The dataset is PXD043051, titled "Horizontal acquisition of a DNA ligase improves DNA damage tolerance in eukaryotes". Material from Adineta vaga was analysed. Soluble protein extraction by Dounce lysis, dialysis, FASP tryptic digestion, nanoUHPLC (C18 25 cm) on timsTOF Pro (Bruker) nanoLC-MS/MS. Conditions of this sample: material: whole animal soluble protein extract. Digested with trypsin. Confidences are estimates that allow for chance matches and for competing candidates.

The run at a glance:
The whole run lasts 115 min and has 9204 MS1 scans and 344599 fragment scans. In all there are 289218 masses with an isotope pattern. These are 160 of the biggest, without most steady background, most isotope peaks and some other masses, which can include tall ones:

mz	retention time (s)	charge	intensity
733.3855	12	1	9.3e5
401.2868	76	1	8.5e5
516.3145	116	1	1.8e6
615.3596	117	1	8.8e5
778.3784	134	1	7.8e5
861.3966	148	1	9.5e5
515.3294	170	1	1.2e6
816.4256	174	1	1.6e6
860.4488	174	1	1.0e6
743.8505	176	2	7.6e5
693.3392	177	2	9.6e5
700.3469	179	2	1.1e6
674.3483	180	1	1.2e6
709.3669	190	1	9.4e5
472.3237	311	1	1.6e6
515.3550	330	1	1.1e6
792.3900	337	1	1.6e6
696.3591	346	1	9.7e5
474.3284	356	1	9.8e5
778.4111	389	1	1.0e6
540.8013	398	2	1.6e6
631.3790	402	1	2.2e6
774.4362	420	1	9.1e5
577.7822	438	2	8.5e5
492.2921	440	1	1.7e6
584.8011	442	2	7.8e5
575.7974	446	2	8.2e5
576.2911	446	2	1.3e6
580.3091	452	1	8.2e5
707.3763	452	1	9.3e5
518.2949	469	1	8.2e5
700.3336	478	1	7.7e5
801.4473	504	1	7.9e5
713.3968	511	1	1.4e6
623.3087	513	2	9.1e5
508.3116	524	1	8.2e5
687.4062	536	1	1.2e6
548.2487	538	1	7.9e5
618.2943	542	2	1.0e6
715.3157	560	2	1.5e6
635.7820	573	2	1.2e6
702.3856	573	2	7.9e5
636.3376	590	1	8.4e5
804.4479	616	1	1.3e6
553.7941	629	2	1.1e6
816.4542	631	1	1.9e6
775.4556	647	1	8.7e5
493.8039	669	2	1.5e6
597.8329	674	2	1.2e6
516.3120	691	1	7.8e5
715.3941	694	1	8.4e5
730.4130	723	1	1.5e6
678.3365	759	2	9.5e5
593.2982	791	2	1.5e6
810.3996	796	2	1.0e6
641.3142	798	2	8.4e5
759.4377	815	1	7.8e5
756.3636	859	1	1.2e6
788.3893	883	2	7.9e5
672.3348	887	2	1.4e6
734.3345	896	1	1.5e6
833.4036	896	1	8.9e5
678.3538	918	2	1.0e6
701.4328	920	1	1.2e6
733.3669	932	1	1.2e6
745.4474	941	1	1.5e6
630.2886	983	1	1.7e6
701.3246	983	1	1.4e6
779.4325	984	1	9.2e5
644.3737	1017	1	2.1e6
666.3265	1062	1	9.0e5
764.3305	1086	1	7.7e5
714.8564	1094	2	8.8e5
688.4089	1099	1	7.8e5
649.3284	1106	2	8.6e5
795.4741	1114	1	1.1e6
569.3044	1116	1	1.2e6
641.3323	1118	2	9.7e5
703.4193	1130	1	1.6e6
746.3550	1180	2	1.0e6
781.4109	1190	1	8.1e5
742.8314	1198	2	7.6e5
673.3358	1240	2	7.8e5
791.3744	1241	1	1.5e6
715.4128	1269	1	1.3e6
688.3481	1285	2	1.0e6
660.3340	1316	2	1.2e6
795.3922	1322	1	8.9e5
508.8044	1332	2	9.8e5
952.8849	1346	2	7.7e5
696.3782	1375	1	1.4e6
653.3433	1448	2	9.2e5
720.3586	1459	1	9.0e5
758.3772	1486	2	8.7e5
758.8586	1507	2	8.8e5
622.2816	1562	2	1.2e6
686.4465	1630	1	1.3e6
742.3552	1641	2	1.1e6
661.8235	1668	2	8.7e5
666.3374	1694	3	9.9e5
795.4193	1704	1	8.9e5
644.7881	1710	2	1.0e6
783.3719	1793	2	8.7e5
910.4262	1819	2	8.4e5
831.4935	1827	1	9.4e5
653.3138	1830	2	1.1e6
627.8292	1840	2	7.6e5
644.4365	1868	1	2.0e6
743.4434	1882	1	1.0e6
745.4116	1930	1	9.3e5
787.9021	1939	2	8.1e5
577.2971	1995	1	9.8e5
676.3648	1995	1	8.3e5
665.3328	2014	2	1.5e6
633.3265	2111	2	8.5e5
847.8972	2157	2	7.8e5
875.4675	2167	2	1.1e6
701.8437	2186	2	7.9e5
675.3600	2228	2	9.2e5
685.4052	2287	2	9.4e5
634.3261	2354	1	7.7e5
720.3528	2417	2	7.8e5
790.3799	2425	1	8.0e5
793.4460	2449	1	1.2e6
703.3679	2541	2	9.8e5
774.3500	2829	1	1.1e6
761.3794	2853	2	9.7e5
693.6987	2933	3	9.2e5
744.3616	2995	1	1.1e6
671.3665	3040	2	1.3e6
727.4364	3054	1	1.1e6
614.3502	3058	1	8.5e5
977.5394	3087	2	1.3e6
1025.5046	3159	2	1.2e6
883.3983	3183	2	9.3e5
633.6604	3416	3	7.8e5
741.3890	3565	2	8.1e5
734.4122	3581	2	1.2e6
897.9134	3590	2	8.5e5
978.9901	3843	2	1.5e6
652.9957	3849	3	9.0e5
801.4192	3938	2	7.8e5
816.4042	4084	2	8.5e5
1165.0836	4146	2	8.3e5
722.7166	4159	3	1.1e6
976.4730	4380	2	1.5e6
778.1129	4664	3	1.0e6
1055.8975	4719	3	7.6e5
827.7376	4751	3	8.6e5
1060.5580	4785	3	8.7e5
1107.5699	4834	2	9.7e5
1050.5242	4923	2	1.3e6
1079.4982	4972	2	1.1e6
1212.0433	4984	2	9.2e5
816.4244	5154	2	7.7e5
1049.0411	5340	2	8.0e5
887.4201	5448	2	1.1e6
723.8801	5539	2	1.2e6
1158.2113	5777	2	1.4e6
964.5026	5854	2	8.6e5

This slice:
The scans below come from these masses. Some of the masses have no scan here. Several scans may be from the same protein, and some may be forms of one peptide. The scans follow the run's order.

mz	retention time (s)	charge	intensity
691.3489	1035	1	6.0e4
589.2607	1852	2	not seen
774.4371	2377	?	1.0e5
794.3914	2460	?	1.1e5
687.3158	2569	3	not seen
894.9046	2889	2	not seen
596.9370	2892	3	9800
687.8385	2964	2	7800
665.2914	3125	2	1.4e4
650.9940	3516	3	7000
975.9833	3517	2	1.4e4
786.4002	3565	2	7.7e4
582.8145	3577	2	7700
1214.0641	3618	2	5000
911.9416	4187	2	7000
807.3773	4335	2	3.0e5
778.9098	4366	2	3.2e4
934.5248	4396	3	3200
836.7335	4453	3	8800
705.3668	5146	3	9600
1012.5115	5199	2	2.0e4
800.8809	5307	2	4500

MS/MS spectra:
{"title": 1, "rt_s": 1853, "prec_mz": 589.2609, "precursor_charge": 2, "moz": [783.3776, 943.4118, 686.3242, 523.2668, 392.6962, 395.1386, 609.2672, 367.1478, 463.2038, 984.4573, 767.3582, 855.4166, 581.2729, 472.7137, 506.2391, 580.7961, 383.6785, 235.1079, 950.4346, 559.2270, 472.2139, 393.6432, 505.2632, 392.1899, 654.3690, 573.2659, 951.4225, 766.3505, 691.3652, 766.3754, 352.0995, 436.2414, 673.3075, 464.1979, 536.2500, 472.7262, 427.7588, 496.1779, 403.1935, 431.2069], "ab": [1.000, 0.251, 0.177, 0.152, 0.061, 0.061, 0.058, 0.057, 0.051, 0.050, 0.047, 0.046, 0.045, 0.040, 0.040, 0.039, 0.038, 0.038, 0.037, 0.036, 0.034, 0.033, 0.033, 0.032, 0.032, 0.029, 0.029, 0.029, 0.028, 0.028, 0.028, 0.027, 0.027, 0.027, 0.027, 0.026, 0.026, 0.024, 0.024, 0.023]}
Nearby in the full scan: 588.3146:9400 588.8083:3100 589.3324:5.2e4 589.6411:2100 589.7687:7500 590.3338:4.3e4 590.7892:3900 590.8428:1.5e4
Hits:
  AYC(cam)PYSNFR: 98%
Protein: Cytidine deaminase (EDS130_LOCUS16916, A0A813PJB2, Adineta ricciae)
Ion assignments:
| m/z | ion |
|---|---|
| 235.11 | b2 |
| 367.15 | a3 |
| 383.68 | y6-NH3^2 |
| 392.19 | y6^2 |
| 395.14 | b3 |
| 463.20 | y7-H2O^2 |
| 472.21 | y7^2 |
| 472.71 | y7^2 M+1 |
| 506.24 | y4-NH3 |
| 523.27 | y4 |
| 609.27 | PYSNF internal |
| 686.32 | y5 |
| 766.35 | y6-NH3 |
| 783.38 | y6 |
| 943.41 | y7 |

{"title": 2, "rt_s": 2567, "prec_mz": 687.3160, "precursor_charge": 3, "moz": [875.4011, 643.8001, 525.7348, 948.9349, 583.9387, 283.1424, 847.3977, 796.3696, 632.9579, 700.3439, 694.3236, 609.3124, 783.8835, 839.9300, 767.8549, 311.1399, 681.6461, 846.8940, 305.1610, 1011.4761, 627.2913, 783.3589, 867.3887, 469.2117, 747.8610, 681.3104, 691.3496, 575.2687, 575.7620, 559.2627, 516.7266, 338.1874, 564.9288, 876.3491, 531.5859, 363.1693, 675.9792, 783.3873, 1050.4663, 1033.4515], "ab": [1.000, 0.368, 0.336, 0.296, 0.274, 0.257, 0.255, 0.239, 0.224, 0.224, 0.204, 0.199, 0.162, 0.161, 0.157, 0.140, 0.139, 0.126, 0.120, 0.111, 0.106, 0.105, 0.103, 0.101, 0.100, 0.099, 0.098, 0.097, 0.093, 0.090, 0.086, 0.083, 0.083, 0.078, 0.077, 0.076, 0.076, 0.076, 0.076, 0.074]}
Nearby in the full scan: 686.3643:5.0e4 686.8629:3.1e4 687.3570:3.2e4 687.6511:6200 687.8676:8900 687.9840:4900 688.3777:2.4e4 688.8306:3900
Hits:
  YFGTGFTHVPGGDDYRN(deam)R: 95%
Protein: Uncharacterized protein (XAT740_LOCUS12511, A0A814FLR7, Adineta ricciae)
Ion assignments:
| m/z | ion |
|---|---|
| 283.14 | a2 |
| 305.16 | y4^2 |
| 311.14 | b2 |
| 363.17 | FGTG internal |
| 469.21 | b4 |
| 516.73 | y9-H2O^2 |
| 525.73 | y9^2 |
| 564.93 | y15^3 |
| 575.27 | y10^2 |
| 583.94 | y16^3 |
| 609.31 | y4 |
| 632.96 | y17^3 |
| 643.80 | y11^2 |
| 681.31 | parent-H2O^3 |
| 681.65 | parent-NH3^3 |
| 694.32 | y12^2 |
| 767.85 | y13^2 |
| 796.37 | y14^2 |
| 846.89 | y15^2 |
| 847.40 | y15^2 M+1 |
| 875.40 | y16^2 |
| 948.93 | y17^2 |
| 1050.47 | y9 |

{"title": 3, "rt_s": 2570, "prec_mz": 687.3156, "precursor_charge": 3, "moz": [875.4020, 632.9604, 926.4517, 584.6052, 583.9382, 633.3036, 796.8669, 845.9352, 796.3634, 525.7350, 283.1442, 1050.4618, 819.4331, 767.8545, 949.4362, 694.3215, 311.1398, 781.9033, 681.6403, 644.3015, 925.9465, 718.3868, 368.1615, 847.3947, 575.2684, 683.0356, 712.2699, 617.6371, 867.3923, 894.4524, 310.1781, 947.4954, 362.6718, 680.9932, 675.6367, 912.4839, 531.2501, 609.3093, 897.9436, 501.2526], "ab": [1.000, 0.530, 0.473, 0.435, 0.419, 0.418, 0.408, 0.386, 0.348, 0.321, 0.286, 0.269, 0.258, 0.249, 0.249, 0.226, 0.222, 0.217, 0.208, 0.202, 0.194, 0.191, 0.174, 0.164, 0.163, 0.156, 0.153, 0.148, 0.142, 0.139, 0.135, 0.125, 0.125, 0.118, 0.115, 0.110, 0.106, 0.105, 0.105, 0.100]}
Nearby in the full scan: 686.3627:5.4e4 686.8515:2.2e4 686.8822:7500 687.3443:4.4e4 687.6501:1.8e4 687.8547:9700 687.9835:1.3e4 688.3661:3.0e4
Same precursor as scan 2 and at about the same time. Shared peaks include scan 2's y9^2, y10^2, y12^2, y13^2, y14^2, y16^2, y16^3 and y17^3.
Hits:
  YFGTGFTHVPGGDDYRN(deam)R: 95%
Protein: Uncharacterized protein (XAT740_LOCUS12511, A0A814FLR7, Adineta ricciae)
Ion assignments:
| m/z | ion |
|---|---|
| 283.14 | a2 |
| 311.14 | b2 |
| 362.67 | y5^2 |
| 368.16 | b3 |
| 525.74 | y9^2 |
| 575.27 | y10^2 |
| 583.94 | y16^3 |
| 609.31 | y4 |
| 632.96 | y17^3 |
| 681.64 | parent-NH3^3 |
| 694.32 | y12^2 |
| 767.85 | y13^2 |
| 796.36 | y14^2 |
| 796.87 | y14^2 M+1 |
| 875.40 | y16^2 |
| 1050.46 | y9 |

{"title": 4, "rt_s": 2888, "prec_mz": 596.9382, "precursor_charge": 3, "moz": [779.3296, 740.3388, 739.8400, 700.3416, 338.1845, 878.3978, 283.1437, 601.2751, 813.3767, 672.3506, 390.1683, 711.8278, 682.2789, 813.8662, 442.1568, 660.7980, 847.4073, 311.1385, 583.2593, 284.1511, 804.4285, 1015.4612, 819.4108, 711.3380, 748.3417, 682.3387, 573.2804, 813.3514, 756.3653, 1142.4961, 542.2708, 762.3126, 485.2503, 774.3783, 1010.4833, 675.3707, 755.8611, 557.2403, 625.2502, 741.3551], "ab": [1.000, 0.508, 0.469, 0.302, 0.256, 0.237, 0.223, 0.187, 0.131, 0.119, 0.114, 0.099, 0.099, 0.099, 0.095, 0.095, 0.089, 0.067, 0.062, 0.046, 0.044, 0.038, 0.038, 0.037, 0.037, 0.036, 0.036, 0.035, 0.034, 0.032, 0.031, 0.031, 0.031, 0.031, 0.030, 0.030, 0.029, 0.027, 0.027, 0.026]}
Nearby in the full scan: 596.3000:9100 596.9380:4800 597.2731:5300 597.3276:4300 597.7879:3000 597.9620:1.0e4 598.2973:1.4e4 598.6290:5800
Relative to scan 3, this peptide measures about 271.13 Da lighter. Shared peaks include that scan's b2. Shifted by that mass, divided by the ion's charge: that scan's y4 to 338.18 (y2 here), y9 to 779.33 (y7 here), y9^2 to 390.17 (y7^2 here), y14^2 to 660.80 (y12^2 here), y16^2 to 739.84 (y14^2 here).
Hits:
  YFGTGFTHVPGGDDYR: 99%
Protein: Uncharacterized protein (XAT740_LOCUS12511, A0A814FLR7, Adineta ricciae)
Ion assignments:
| m/z | ion |
|---|---|
| 283.14 | a2 |
| 311.14 | b2 |
| 338.18 | y2 |
| 390.17 | y7^2 |
| 442.16 | PGGDD internal |
| 485.25 | FTHV internal |
| 625.25 | y5 |
| 660.80 | y12^2 |
| 682.28 | y6 |
| 711.34 | y13^2 |
| 739.84 | y14^2 |
| 740.34 | y14^2 M+1 |
| 762.31 | y7-NH3 |
| 779.33 | y7 |
| 813.38 | y15^2 |
| 878.40 | y8 |
| 1010.48 | b9 |
| 1015.46 | y9 |

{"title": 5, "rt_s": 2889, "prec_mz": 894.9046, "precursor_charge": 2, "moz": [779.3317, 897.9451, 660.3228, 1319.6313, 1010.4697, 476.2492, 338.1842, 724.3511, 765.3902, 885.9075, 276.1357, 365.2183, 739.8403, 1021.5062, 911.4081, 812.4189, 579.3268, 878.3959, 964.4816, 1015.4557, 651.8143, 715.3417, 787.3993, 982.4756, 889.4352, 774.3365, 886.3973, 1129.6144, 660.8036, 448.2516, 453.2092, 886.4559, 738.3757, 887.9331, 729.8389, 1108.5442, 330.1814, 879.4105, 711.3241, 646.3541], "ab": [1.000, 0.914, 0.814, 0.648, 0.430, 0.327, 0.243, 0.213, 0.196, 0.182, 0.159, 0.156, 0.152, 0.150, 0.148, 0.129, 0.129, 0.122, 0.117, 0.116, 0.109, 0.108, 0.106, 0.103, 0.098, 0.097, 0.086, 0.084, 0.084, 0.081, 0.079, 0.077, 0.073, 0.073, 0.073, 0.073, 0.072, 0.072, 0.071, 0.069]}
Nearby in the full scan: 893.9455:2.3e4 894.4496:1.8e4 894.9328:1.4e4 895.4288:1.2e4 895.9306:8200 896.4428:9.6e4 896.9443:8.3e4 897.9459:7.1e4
Same neutral mass as scan 4, at another charge and at about the same time. Shared peaks include scan 4's b9, y2, y7, y8, y9, y12^2, y13^2 and y14^2.
Hits:
  YFGTGFTHVPGGDDYR: 99%
Protein: Uncharacterized protein (XAT740_LOCUS12511, A0A814FLR7, Adineta ricciae)
Ion assignments:
| m/z | ion |
|---|---|
| 338.18 | y2 |
| 453.21 | y3 |
| 660.80 | y12^2 |
| 711.32 | y13^2 |
| 739.84 | y14^2 |
| 774.34 | b7 |
| 779.33 | y7 |
| 878.40 | y8 |
| 885.91 | parent-H2O^2 |
| 886.40 | parent-NH3^2 |
| 911.41 | b8 |
| 982.48 | a9 |
| 1010.47 | b9 |
| 1015.46 | y9 |

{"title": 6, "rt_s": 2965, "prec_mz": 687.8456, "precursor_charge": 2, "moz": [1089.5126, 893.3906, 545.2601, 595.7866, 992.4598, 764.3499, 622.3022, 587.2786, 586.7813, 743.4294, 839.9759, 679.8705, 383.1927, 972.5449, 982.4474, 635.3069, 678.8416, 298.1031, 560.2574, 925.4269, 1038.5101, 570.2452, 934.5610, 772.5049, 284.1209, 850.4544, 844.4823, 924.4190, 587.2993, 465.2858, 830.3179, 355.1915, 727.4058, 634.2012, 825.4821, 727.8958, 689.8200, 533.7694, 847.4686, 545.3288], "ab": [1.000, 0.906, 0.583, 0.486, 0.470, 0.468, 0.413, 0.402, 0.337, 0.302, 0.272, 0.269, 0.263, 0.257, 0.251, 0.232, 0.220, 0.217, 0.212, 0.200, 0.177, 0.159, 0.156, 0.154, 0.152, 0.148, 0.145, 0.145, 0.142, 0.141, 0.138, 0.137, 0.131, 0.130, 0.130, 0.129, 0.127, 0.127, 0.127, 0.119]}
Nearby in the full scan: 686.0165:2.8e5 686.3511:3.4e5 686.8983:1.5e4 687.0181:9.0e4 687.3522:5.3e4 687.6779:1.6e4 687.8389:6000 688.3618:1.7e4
Hits:
  LATPVEEDMELK: 98%
Protein: Rho GTPase-activating protein 26 (EDS130_LOCUS6934, A0A815XGP5, Adineta ricciae)
Ion assignments:
| m/z | ion |
|---|---|
| 545.26 | y9^2 |
| 586.78 | y10-H2O^2 |
| 587.28 | y10-H2O^2 M+1 |
| 595.79 | y10^2 |
| 622.30 | y11-H2O^2 |
| 635.31 | y5 |
| 678.84 | parent-H2O^2 |
| 764.35 | y6 |
| 893.39 | y7 |
| 992.46 | y8 |
| 1089.51 | y9 |

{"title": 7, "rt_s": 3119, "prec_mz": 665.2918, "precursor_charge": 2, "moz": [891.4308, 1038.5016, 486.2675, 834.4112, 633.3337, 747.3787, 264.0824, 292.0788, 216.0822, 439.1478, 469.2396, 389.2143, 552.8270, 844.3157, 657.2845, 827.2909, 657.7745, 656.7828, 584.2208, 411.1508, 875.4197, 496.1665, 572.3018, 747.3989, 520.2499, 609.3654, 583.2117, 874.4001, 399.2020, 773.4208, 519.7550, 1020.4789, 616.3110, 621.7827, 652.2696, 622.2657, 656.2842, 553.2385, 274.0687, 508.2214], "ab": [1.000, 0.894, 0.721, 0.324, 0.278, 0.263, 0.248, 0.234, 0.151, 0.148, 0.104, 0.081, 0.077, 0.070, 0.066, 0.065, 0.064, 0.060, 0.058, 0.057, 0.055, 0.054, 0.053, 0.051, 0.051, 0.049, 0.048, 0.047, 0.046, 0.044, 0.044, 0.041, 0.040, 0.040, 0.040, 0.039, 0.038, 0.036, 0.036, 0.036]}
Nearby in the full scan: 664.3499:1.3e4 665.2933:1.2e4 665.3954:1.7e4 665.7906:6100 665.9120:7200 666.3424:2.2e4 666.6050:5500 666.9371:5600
Hits: unassigned

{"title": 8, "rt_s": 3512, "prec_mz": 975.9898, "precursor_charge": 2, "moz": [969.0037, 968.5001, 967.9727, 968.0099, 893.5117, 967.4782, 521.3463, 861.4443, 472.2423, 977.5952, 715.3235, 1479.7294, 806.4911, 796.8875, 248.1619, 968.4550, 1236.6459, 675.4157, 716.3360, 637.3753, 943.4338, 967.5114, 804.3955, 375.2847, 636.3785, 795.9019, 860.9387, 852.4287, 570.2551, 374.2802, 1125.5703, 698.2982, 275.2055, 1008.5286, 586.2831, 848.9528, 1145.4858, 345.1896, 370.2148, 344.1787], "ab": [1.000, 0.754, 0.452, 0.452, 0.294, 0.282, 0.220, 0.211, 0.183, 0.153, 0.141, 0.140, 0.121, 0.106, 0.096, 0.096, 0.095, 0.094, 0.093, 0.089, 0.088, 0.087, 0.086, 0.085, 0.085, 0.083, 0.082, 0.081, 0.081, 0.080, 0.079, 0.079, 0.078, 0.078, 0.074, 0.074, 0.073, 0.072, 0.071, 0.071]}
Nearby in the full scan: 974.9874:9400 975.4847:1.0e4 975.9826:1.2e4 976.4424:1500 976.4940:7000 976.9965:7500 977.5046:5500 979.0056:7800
Hits:
  TELQNELDDSGIDFVKK: 99%
Protein: Rho GTPase-activating protein 26 (EDS130_LOCUS6934, A0A815XGP5, Adineta ricciae)
Ion assignments:
| m/z | ion |
|---|---|
| 275.21 | y2 |
| 344.18 | b3 |
| 374.28 | y3 |
| 472.24 | b4 |
| 521.35 | y4 |
| 586.28 | b5 |
| 636.38 | y5 |
| 698.30 | b6-NH3 |
| 715.32 | b6 |
| 804.40 | y14^2 |
| 806.49 | y7 |
| 852.43 | y15-NH3^2 |
| 860.94 | y15^2 |
| 893.51 | y8 |
| 943.43 | b8 |
| 967.48 | parent-NH3^2 |
| 967.97 | parent-NH3^2 M+1 |
| 1008.53 | y9 |
| 1145.49 | b10 |
| 1236.65 | y11 |
| 1479.73 | y13 |

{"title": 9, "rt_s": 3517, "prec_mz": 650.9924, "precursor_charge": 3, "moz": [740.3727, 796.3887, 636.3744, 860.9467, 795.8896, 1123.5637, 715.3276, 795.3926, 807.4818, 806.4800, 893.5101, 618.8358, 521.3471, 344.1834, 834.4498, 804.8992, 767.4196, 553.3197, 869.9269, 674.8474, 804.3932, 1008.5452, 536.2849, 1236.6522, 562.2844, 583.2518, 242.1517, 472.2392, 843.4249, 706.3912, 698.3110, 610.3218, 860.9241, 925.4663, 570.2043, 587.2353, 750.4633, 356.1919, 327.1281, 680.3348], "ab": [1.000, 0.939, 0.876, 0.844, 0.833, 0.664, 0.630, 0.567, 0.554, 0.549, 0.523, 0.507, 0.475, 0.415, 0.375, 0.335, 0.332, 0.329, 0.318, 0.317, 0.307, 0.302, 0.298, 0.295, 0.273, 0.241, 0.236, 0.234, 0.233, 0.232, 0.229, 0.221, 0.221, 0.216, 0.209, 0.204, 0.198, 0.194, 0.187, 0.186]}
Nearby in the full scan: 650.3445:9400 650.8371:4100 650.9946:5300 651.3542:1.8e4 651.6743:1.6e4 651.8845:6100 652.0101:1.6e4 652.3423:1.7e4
The same neutral mass as scan 8, in a different charge state and at about the same time. The peaks in common include scan 8's y4, y5, y7, y8, y9, y11, y14^2 and y15^2.
Hits:
  TELQNELDDSGIDFVKK: 99%
Protein: Rho GTPase-activating protein 26 (EDS130_LOCUS6934, A0A815XGP5, Adineta ricciae)
Ion assignments:
| m/z | ion |
|---|---|
| 242.15 | LQ internal |
| 344.18 | b3 |
| 356.19 | LQN internal |
| 472.24 | b4 |
| 521.35 | y4 |
| 562.28 | y10^2 |
| 610.32 | y11-NH3^2 |
| 618.84 | y11^2 |
| 636.37 | y5 |
| 698.31 | b6-NH3 |
| 715.33 | b6 |
| 740.37 | y13^2 |
| 795.39 | y14-H2O^2 |
| 795.89 | y14-NH3^2 |
| 796.39 | y14-NH3^2 M+1 |
| 804.39 | y14^2 |
| 804.90 | y14^2 M+1 |
| 806.48 | y7 |
| 807.48 | y7 M+1 |
| 860.95 | y15^2 |
| 893.51 | y8 |
| 925.47 | y16^2 |
| 1008.55 | y9 |
| 1123.56 | y10 |
| 1236.65 | y11 |

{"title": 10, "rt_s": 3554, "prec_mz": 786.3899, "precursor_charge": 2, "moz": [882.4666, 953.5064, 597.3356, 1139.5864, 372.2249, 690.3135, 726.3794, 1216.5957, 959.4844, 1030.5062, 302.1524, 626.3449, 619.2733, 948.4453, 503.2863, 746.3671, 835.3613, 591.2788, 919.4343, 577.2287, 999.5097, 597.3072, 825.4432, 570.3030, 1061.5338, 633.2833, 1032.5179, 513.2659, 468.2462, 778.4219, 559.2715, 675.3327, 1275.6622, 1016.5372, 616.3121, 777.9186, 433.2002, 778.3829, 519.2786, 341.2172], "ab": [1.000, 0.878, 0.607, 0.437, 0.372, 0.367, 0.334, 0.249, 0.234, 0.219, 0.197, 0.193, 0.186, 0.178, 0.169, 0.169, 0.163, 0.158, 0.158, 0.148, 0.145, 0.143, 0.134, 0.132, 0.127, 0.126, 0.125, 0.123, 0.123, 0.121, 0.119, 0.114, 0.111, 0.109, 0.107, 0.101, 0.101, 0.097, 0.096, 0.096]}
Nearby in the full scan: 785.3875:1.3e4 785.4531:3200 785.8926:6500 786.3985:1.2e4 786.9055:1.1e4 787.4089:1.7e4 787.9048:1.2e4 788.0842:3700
Hits:
  LGMMWAGVEPQPQK: 99%
Protein: a variant or close relative of Uncharacterized protein (XAT740_LOCUS12511, A0A814FLR7, Adineta ricciae)
Ion assignments:
| m/z | ion |
|---|---|
| 302.15 | b3 |
| 372.22 | y3 |
| 433.20 | b4 |
| 468.25 | y9-H2O^2 |
| 570.30 | y10^2 |
| 591.28 | a5 |
| 597.34 | y5 |
| 619.27 | b5 |
| 690.31 | b6 |
| 726.38 | y6 |
| 825.44 | y7 |
| 882.47 | y8 |
| 953.51 | y9 |
| 1139.59 | y10 |

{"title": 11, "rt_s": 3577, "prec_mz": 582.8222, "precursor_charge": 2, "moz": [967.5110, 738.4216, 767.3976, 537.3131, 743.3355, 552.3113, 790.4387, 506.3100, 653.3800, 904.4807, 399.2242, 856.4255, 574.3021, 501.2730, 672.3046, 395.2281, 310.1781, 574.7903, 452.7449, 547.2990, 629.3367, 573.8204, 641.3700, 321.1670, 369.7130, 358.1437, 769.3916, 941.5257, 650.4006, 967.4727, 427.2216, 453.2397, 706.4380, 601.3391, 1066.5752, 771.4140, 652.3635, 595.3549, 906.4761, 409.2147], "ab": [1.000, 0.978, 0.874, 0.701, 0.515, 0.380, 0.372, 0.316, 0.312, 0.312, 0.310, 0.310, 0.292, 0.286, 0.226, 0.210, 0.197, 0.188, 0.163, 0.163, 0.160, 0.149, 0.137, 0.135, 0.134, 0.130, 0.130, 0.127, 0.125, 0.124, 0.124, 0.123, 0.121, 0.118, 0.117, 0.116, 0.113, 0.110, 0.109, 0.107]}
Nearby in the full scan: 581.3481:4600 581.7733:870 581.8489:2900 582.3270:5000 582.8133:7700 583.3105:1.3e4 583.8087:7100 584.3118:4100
Hits:
  T(-h2o)LTEPVFTFK: 10%
  TLT(-h2o)EPVFTFK: 10%
  TLTE(-h2o)PVFTFK: 5%
Protein: Rho GTPase-activating protein 26 (EDS130_LOCUS6934, A0A815XGP5, Adineta ricciae), if the peptide is right
Ion assignments under the best match:
| m/z | ion |
|---|---|
| 369.71 | y6^2 |
| 395.23 | y3 |
| 399.22 | a4 |
| 409.21 | b4-H2O |
| 427.22 | b4 |
| 573.82 | parent-H2O^2 |
| 574.30 | parent-NH3^2 |
| 641.37 | y5 |
| 738.42 | y6 |

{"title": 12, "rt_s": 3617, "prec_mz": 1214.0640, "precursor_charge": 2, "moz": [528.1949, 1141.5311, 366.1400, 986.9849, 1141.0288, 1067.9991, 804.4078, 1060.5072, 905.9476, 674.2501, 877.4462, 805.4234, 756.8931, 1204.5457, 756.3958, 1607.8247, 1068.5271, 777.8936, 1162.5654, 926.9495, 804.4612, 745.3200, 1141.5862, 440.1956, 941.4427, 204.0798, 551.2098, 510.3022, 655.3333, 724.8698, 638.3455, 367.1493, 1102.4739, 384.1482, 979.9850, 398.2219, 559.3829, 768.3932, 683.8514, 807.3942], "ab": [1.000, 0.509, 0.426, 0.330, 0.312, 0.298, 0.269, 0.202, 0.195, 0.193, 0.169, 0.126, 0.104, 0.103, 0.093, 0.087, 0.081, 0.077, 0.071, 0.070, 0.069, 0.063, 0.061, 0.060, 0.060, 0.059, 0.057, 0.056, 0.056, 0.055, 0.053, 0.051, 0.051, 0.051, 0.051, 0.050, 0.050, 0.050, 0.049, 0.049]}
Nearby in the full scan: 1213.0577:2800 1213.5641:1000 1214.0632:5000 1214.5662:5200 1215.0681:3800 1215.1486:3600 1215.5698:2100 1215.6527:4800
Hits: unknown

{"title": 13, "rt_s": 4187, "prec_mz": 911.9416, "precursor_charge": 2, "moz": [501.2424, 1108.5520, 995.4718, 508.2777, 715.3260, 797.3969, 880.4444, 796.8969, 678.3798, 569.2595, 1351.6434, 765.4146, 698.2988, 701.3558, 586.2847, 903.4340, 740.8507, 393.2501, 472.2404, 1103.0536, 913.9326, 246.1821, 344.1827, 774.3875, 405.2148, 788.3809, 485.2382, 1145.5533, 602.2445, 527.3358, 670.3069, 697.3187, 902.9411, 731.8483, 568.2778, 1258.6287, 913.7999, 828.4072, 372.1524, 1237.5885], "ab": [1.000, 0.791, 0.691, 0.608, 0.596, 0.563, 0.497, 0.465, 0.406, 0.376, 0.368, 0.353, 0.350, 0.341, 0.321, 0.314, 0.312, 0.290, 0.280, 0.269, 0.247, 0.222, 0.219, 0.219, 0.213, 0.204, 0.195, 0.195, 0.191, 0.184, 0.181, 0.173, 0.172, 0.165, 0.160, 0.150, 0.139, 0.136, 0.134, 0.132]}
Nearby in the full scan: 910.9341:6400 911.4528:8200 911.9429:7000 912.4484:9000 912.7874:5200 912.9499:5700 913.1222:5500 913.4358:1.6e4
Compared with scan 9, the neutral mass is about 128.09 Da lighter. The peaks in common include that scan's b3, b4 and b6. Moved by the same mass: that scan's y4 to 393.25 (y3 here), y5 to 508.28 (y4 here), y7 to 678.38 (y6 here), y8 to 765.41 (y7 here), y9 to 880.44 (y8 here).
Hits:
  TELQNELDDSGIDFVK: 99%
Protein: Rho GTPase-activating protein 26 (EDS130_LOCUS6934, A0A815XGP5, Adineta ricciae)
Ion assignments:
| m/z | ion |
|---|---|
| 246.18 | y2 |
| 344.18 | b3 |
| 372.15 | QNE internal |
| 393.25 | y3 |
| 472.24 | b4 |
| 485.24 | ELQN internal |
| 508.28 | y4 |
| 568.28 | b5-H2O |
| 569.26 | b5-NH3 |
| 586.28 | b5 |
| 678.38 | y6 |
| 697.32 | b6-H2O |
| 698.30 | b6-NH3 |
| 715.33 | b6 |
| 731.85 | y13-NH3^2 |
| 765.41 | y7 |
| 788.38 | y14-NH3^2 |
| 796.90 | y14^2 |
| 797.40 | y14^2 M+1 |
| 828.41 | b7 |
| 880.44 | y8 |
| 902.94 | parent-H2O^2 |
| 903.43 | parent-NH3^2 |
| 995.47 | y9 |
| 1108.55 | y10 |
| 1237.59 | y11 |
| 1351.64 | y12 |

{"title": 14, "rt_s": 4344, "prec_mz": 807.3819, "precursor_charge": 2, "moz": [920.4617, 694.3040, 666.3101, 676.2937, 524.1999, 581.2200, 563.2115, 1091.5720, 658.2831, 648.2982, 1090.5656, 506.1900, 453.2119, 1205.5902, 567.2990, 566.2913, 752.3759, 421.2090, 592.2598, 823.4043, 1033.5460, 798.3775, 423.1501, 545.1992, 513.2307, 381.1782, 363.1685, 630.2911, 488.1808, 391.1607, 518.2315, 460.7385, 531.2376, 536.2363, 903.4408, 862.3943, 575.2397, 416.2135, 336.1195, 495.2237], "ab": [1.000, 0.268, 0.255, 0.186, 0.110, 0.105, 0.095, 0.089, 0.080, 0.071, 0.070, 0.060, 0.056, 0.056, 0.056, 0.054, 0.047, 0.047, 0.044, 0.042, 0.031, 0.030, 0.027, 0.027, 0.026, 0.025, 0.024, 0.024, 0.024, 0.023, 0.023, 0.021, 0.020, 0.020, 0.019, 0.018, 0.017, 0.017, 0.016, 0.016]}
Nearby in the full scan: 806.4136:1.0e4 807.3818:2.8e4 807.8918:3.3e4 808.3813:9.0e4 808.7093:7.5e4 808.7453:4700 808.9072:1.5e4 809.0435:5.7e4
Hits:
  TGSYDGIPAWLYDR: 99%
Protein: Uncharacterized protein (XAT740_LOCUS12511, A0A814FLR7, Adineta ricciae)
Ion assignments:
| m/z | ion |
|---|---|
| 336.12 | YDG internal |
| 391.16 | b4-H2O |
| 423.15 | GSYD internal |
| 453.21 | y3 |
| 460.74 | y7^2 |
| 506.19 | b5-H2O |
| 524.20 | b5 |
| 563.21 | b6-H2O |
| 566.29 | y4 |
| 581.22 | b6 |
| 666.31 | a7 |
| 676.29 | b7-H2O |
| 694.30 | b7 |
| 752.38 | y5 |
| 798.38 | parent-H2O^2 |
| 823.40 | y6 |
| 862.39 | b9 |
| 903.44 | y7-NH3 |
| 920.46 | y7 |
| 1033.55 | y8 |
| 1090.57 | y9 |
| 1091.57 | y9 M+1 |
| 1205.59 | y10 |

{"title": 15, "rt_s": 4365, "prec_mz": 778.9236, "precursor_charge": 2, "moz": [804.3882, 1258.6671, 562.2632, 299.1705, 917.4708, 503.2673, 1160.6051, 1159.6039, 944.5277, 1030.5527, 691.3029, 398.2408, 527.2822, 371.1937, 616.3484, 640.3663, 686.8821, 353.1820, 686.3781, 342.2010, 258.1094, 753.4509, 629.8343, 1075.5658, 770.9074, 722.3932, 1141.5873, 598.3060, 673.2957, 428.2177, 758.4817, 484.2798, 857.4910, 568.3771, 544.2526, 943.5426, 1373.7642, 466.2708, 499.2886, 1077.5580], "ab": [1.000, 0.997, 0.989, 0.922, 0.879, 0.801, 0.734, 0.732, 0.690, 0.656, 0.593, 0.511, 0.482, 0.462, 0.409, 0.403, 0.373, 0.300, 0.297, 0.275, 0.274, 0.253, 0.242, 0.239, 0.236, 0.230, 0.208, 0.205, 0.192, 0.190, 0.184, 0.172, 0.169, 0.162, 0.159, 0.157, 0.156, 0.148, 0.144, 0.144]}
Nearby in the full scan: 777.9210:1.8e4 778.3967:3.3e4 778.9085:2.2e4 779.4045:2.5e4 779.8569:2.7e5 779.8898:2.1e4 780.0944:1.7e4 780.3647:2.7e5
Hits:
  NAIVELLIEHYDK: 99%
Protein: Rho GTPase-activating protein 26 (EDS130_LOCUS6934, A0A815XGP5, Adineta ricciae)
Ion assignments:
| m/z | ion |
|---|---|
| 299.17 | b3 |
| 342.20 | IVE internal |
| 398.24 | b4 |
| 499.29 | a5 |
| 527.28 | b5 |
| 544.25 | y4-H2O |
| 562.26 | y4 |
| 629.83 | y10^2 |
| 640.37 | b6 |
| 673.30 | y5-H2O |
| 686.38 | y11^2 |
| 686.88 | y11^2 M+1 |
| 691.30 | y5 |
| 753.45 | b7 |
| 804.39 | y6 |
| 917.47 | y7 |
| 1030.55 | y8 |
| 1141.59 | y9-H2O |
| 1159.60 | y9 |
| 1160.61 | y9 M+1 |
| 1258.67 | y10 |
Likely interfering peptide: EQIIMSQILPC(cam)VK, charge 2, m/z 779.92; its peaks: b2 258.11, b3 371.19, b4 484.28, y4 503.27, y5 616.35, y7 857.49, y8 944.53, y9 1075.57

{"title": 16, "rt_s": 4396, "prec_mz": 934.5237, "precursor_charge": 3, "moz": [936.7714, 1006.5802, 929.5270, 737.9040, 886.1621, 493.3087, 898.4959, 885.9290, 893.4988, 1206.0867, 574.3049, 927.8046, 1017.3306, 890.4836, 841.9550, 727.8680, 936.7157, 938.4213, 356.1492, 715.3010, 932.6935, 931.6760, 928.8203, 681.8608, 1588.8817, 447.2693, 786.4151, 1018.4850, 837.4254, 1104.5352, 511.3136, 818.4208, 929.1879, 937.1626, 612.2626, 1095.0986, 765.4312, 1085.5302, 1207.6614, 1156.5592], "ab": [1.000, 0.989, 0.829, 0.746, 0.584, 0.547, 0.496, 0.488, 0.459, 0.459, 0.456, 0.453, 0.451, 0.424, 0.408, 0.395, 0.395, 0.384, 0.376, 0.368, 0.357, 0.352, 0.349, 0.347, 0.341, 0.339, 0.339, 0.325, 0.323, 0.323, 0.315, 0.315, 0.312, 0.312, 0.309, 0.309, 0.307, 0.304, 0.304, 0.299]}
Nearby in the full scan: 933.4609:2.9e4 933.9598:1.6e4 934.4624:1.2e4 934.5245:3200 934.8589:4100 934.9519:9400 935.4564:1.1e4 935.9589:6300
Hits:
  VRPLNANQIPEELLNDKELNLQIK: 90%
Protein: 2-(3-amino-3-carboxypropyl)histidine synthase subunit 1 (EDS130_LOCUS30157, A0A815D3G3, Adineta ricciae)
Ion assignments:
| m/z | ion |
|---|---|
| 356.15 | PEE internal |
| 493.31 | y8^2 |
| 737.90 | b13^2 |
| 765.43 | b7 |
| 893.50 | b8 |
| 898.50 | y15^2 |
| 1006.58 | b9 |
| 1207.66 | b21^2 |

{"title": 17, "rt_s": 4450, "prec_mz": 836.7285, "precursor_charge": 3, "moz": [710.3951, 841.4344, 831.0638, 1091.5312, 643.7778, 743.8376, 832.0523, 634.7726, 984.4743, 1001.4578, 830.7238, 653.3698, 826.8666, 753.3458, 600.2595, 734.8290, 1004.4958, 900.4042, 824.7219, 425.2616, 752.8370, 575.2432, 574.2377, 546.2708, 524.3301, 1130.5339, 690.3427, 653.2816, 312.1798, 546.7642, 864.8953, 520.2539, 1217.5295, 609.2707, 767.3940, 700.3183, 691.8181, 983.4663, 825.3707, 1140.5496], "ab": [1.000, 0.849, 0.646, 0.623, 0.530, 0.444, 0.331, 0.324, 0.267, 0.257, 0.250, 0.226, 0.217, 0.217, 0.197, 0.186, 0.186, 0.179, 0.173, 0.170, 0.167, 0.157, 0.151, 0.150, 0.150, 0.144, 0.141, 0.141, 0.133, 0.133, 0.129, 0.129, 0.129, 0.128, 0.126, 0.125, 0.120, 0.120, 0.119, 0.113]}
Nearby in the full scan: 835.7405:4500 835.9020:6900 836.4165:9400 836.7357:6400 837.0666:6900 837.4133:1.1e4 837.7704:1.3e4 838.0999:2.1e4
Hits:
  QTEEERDIESSLSYMGEVLHR: 99%
Protein: Rho GTPase-activating protein 26 (EDS130_LOCUS6934, A0A815XGP5, Adineta ricciae)
Ion assignments:
| m/z | ion |
|---|---|
| 312.18 | y2 |
| 425.26 | y3 |
| 524.33 | y4 |
| 546.27 | y9^2 |
| 600.26 | b10-H2O^2 |
| 609.27 | b10^2 |
| 643.78 | b11-H2O^2 |
| 653.37 | y5 |
| 700.32 | b12-H2O^2 |
| 710.40 | y6 |
| 743.84 | b13-H2O^2 |
| 752.84 | b13^2 |
| 825.37 | b14-H2O^2 |
| 830.72 | parent-H2O^3 |
| 831.06 | parent-NH3^3 |
| 841.43 | y7 |
| 1001.46 | b8 |
| 1004.50 | y8 |
| 1091.53 | y9 |
| 1217.53 | b10 |

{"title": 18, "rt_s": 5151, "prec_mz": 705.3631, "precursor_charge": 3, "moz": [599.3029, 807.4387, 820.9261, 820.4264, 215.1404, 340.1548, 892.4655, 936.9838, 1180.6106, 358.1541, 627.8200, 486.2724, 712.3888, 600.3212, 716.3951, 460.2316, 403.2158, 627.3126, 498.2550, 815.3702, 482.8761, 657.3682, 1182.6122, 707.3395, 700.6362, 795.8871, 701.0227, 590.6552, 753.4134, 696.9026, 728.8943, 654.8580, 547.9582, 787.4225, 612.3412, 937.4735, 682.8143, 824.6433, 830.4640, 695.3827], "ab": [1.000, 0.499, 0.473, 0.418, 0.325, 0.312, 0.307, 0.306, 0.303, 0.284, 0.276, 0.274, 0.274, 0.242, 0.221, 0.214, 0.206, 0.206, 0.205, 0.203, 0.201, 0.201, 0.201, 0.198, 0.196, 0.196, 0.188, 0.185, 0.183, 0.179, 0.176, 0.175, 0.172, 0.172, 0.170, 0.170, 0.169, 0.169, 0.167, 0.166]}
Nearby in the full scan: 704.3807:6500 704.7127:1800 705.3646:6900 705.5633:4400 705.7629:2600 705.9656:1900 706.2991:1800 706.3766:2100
Hits: no confident match

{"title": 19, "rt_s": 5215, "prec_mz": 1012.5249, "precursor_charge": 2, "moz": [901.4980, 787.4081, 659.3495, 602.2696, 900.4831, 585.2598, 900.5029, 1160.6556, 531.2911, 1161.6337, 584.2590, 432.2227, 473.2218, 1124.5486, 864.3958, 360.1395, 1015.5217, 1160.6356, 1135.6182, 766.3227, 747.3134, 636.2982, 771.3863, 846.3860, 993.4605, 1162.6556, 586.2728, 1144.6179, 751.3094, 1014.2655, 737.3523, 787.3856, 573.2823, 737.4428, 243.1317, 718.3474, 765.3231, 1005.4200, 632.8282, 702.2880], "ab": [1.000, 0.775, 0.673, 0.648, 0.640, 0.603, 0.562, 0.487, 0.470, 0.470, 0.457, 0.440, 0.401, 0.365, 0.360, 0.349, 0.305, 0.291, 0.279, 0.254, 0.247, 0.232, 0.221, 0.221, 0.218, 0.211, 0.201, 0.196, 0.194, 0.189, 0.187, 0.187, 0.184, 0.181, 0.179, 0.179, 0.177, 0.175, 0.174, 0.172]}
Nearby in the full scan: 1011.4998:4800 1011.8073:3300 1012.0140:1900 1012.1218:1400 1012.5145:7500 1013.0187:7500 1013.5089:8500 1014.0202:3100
Hits:
  EETLEYVFLLQQVQER: 99%
Protein: Rho GTPase-activating protein 26 (EDS130_LOCUS6934, A0A815XGP5, Adineta ricciae)
Ion assignments:
| m/z | ion |
|---|---|
| 243.13 | LE internal |
| 360.14 | b3 |
| 432.22 | y3 |
| 473.22 | b4 |
| 531.29 | y4 |
| 584.26 | b5-H2O |
| 602.27 | b5 |
| 659.35 | y5 |
| 747.31 | b6-H2O |
| 765.32 | b6 |
| 787.41 | y6 |
| 846.39 | b7-H2O |
| 864.40 | b7 |
| 900.48 | y7 |
| 993.46 | b8-H2O |
| 1124.55 | b9 |
| 1160.64 | y9 |

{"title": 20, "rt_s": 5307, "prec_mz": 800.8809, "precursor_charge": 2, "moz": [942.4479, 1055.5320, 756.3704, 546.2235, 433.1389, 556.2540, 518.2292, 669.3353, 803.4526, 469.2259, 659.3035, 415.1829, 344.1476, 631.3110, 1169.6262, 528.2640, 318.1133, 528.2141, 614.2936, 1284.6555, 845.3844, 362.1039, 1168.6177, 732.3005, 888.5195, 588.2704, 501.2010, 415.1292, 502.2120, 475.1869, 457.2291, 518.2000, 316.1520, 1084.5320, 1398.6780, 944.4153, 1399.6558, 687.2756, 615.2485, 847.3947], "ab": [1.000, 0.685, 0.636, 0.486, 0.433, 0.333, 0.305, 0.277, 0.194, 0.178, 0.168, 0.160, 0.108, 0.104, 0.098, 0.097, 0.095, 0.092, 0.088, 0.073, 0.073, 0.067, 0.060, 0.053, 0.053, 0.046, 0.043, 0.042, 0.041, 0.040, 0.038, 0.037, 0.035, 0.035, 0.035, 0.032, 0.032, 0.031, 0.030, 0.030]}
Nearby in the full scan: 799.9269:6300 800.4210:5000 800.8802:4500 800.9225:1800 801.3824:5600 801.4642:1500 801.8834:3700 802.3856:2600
Hits: no confident match

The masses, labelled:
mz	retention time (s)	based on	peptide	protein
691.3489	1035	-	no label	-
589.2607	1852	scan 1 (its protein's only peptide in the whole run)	AYC(cam)PYSNFR	Cytidine deaminase (A0A813PJB2) (rests on one peptide)
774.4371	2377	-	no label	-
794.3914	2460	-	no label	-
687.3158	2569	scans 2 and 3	YFGTGFTHVPGGDDYRN(deam)R	Uncharacterized protein (A0A814FLR7)
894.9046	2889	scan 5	YFGTGFTHVPGGDDYR	Uncharacterized protein (A0A814FLR7)
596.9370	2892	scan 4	YFGTGFTHVPGGDDYR	Uncharacterized protein (A0A814FLR7)
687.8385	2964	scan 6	LATPVEEDMELK	Rho GTPase-activating protein 26 (A0A815XGP5)
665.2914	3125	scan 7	no label	-
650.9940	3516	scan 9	TELQNELDDSGIDFVKK	Rho GTPase-activating protein 26 (A0A815XGP5)
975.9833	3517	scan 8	TELQNELDDSGIDFVKK	Rho GTPase-activating protein 26 (A0A815XGP5)
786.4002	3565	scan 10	LGMMWAGVEPQPQK	a variant or close relative of Uncharacterized protein (A0A814FLR7)
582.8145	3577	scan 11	T(-h2o)LTEPVFTFK (only a guess)	Rho GTPase-activating protein 26 (A0A815XGP5), if the peptide is right
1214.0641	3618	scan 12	no label	-
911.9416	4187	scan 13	TELQNELDDSGIDFVK	Rho GTPase-activating protein 26 (A0A815XGP5)
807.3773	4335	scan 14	TGSYDGIPAWLYDR	Uncharacterized protein (A0A814FLR7)
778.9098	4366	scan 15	NAIVELLIEHYDK	Rho GTPase-activating protein 26 (A0A815XGP5)
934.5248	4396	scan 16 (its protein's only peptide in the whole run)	VRPLNANQIPEELLNDKELNLQIK	2-(3-amino-3-carboxypropyl)histidine synthase subunit 1 (A0A815D3G3) (rests on one peptide)
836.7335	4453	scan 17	QTEEERDIESSLSYMGEVLHR	Rho GTPase-activating protein 26 (A0A815XGP5)
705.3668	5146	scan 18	no label	-
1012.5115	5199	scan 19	EETLEYVFLLQQVQER	Rho GTPase-activating protein 26 (A0A815XGP5)
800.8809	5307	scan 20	no label	-

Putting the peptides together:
- Scans 2, 3, 4, 5, 10 and 14: 4 peptides of Uncharacterized protein (XAT740_LOCUS12511, A0A814FLR7, Adineta ricciae) or of its close relatives.
- Scans 6, 8, 9, 13, 15, 17 and 19: 6 peptides of Rho GTPase-activating protein 26 (EDS130_LOCUS6934, A0A815XGP5, Adineta ricciae). These scans cover residues 78-98, 176-191, 388-404, 447-458 and 565-577 of its 811 residues. Scan 11 may belong here too.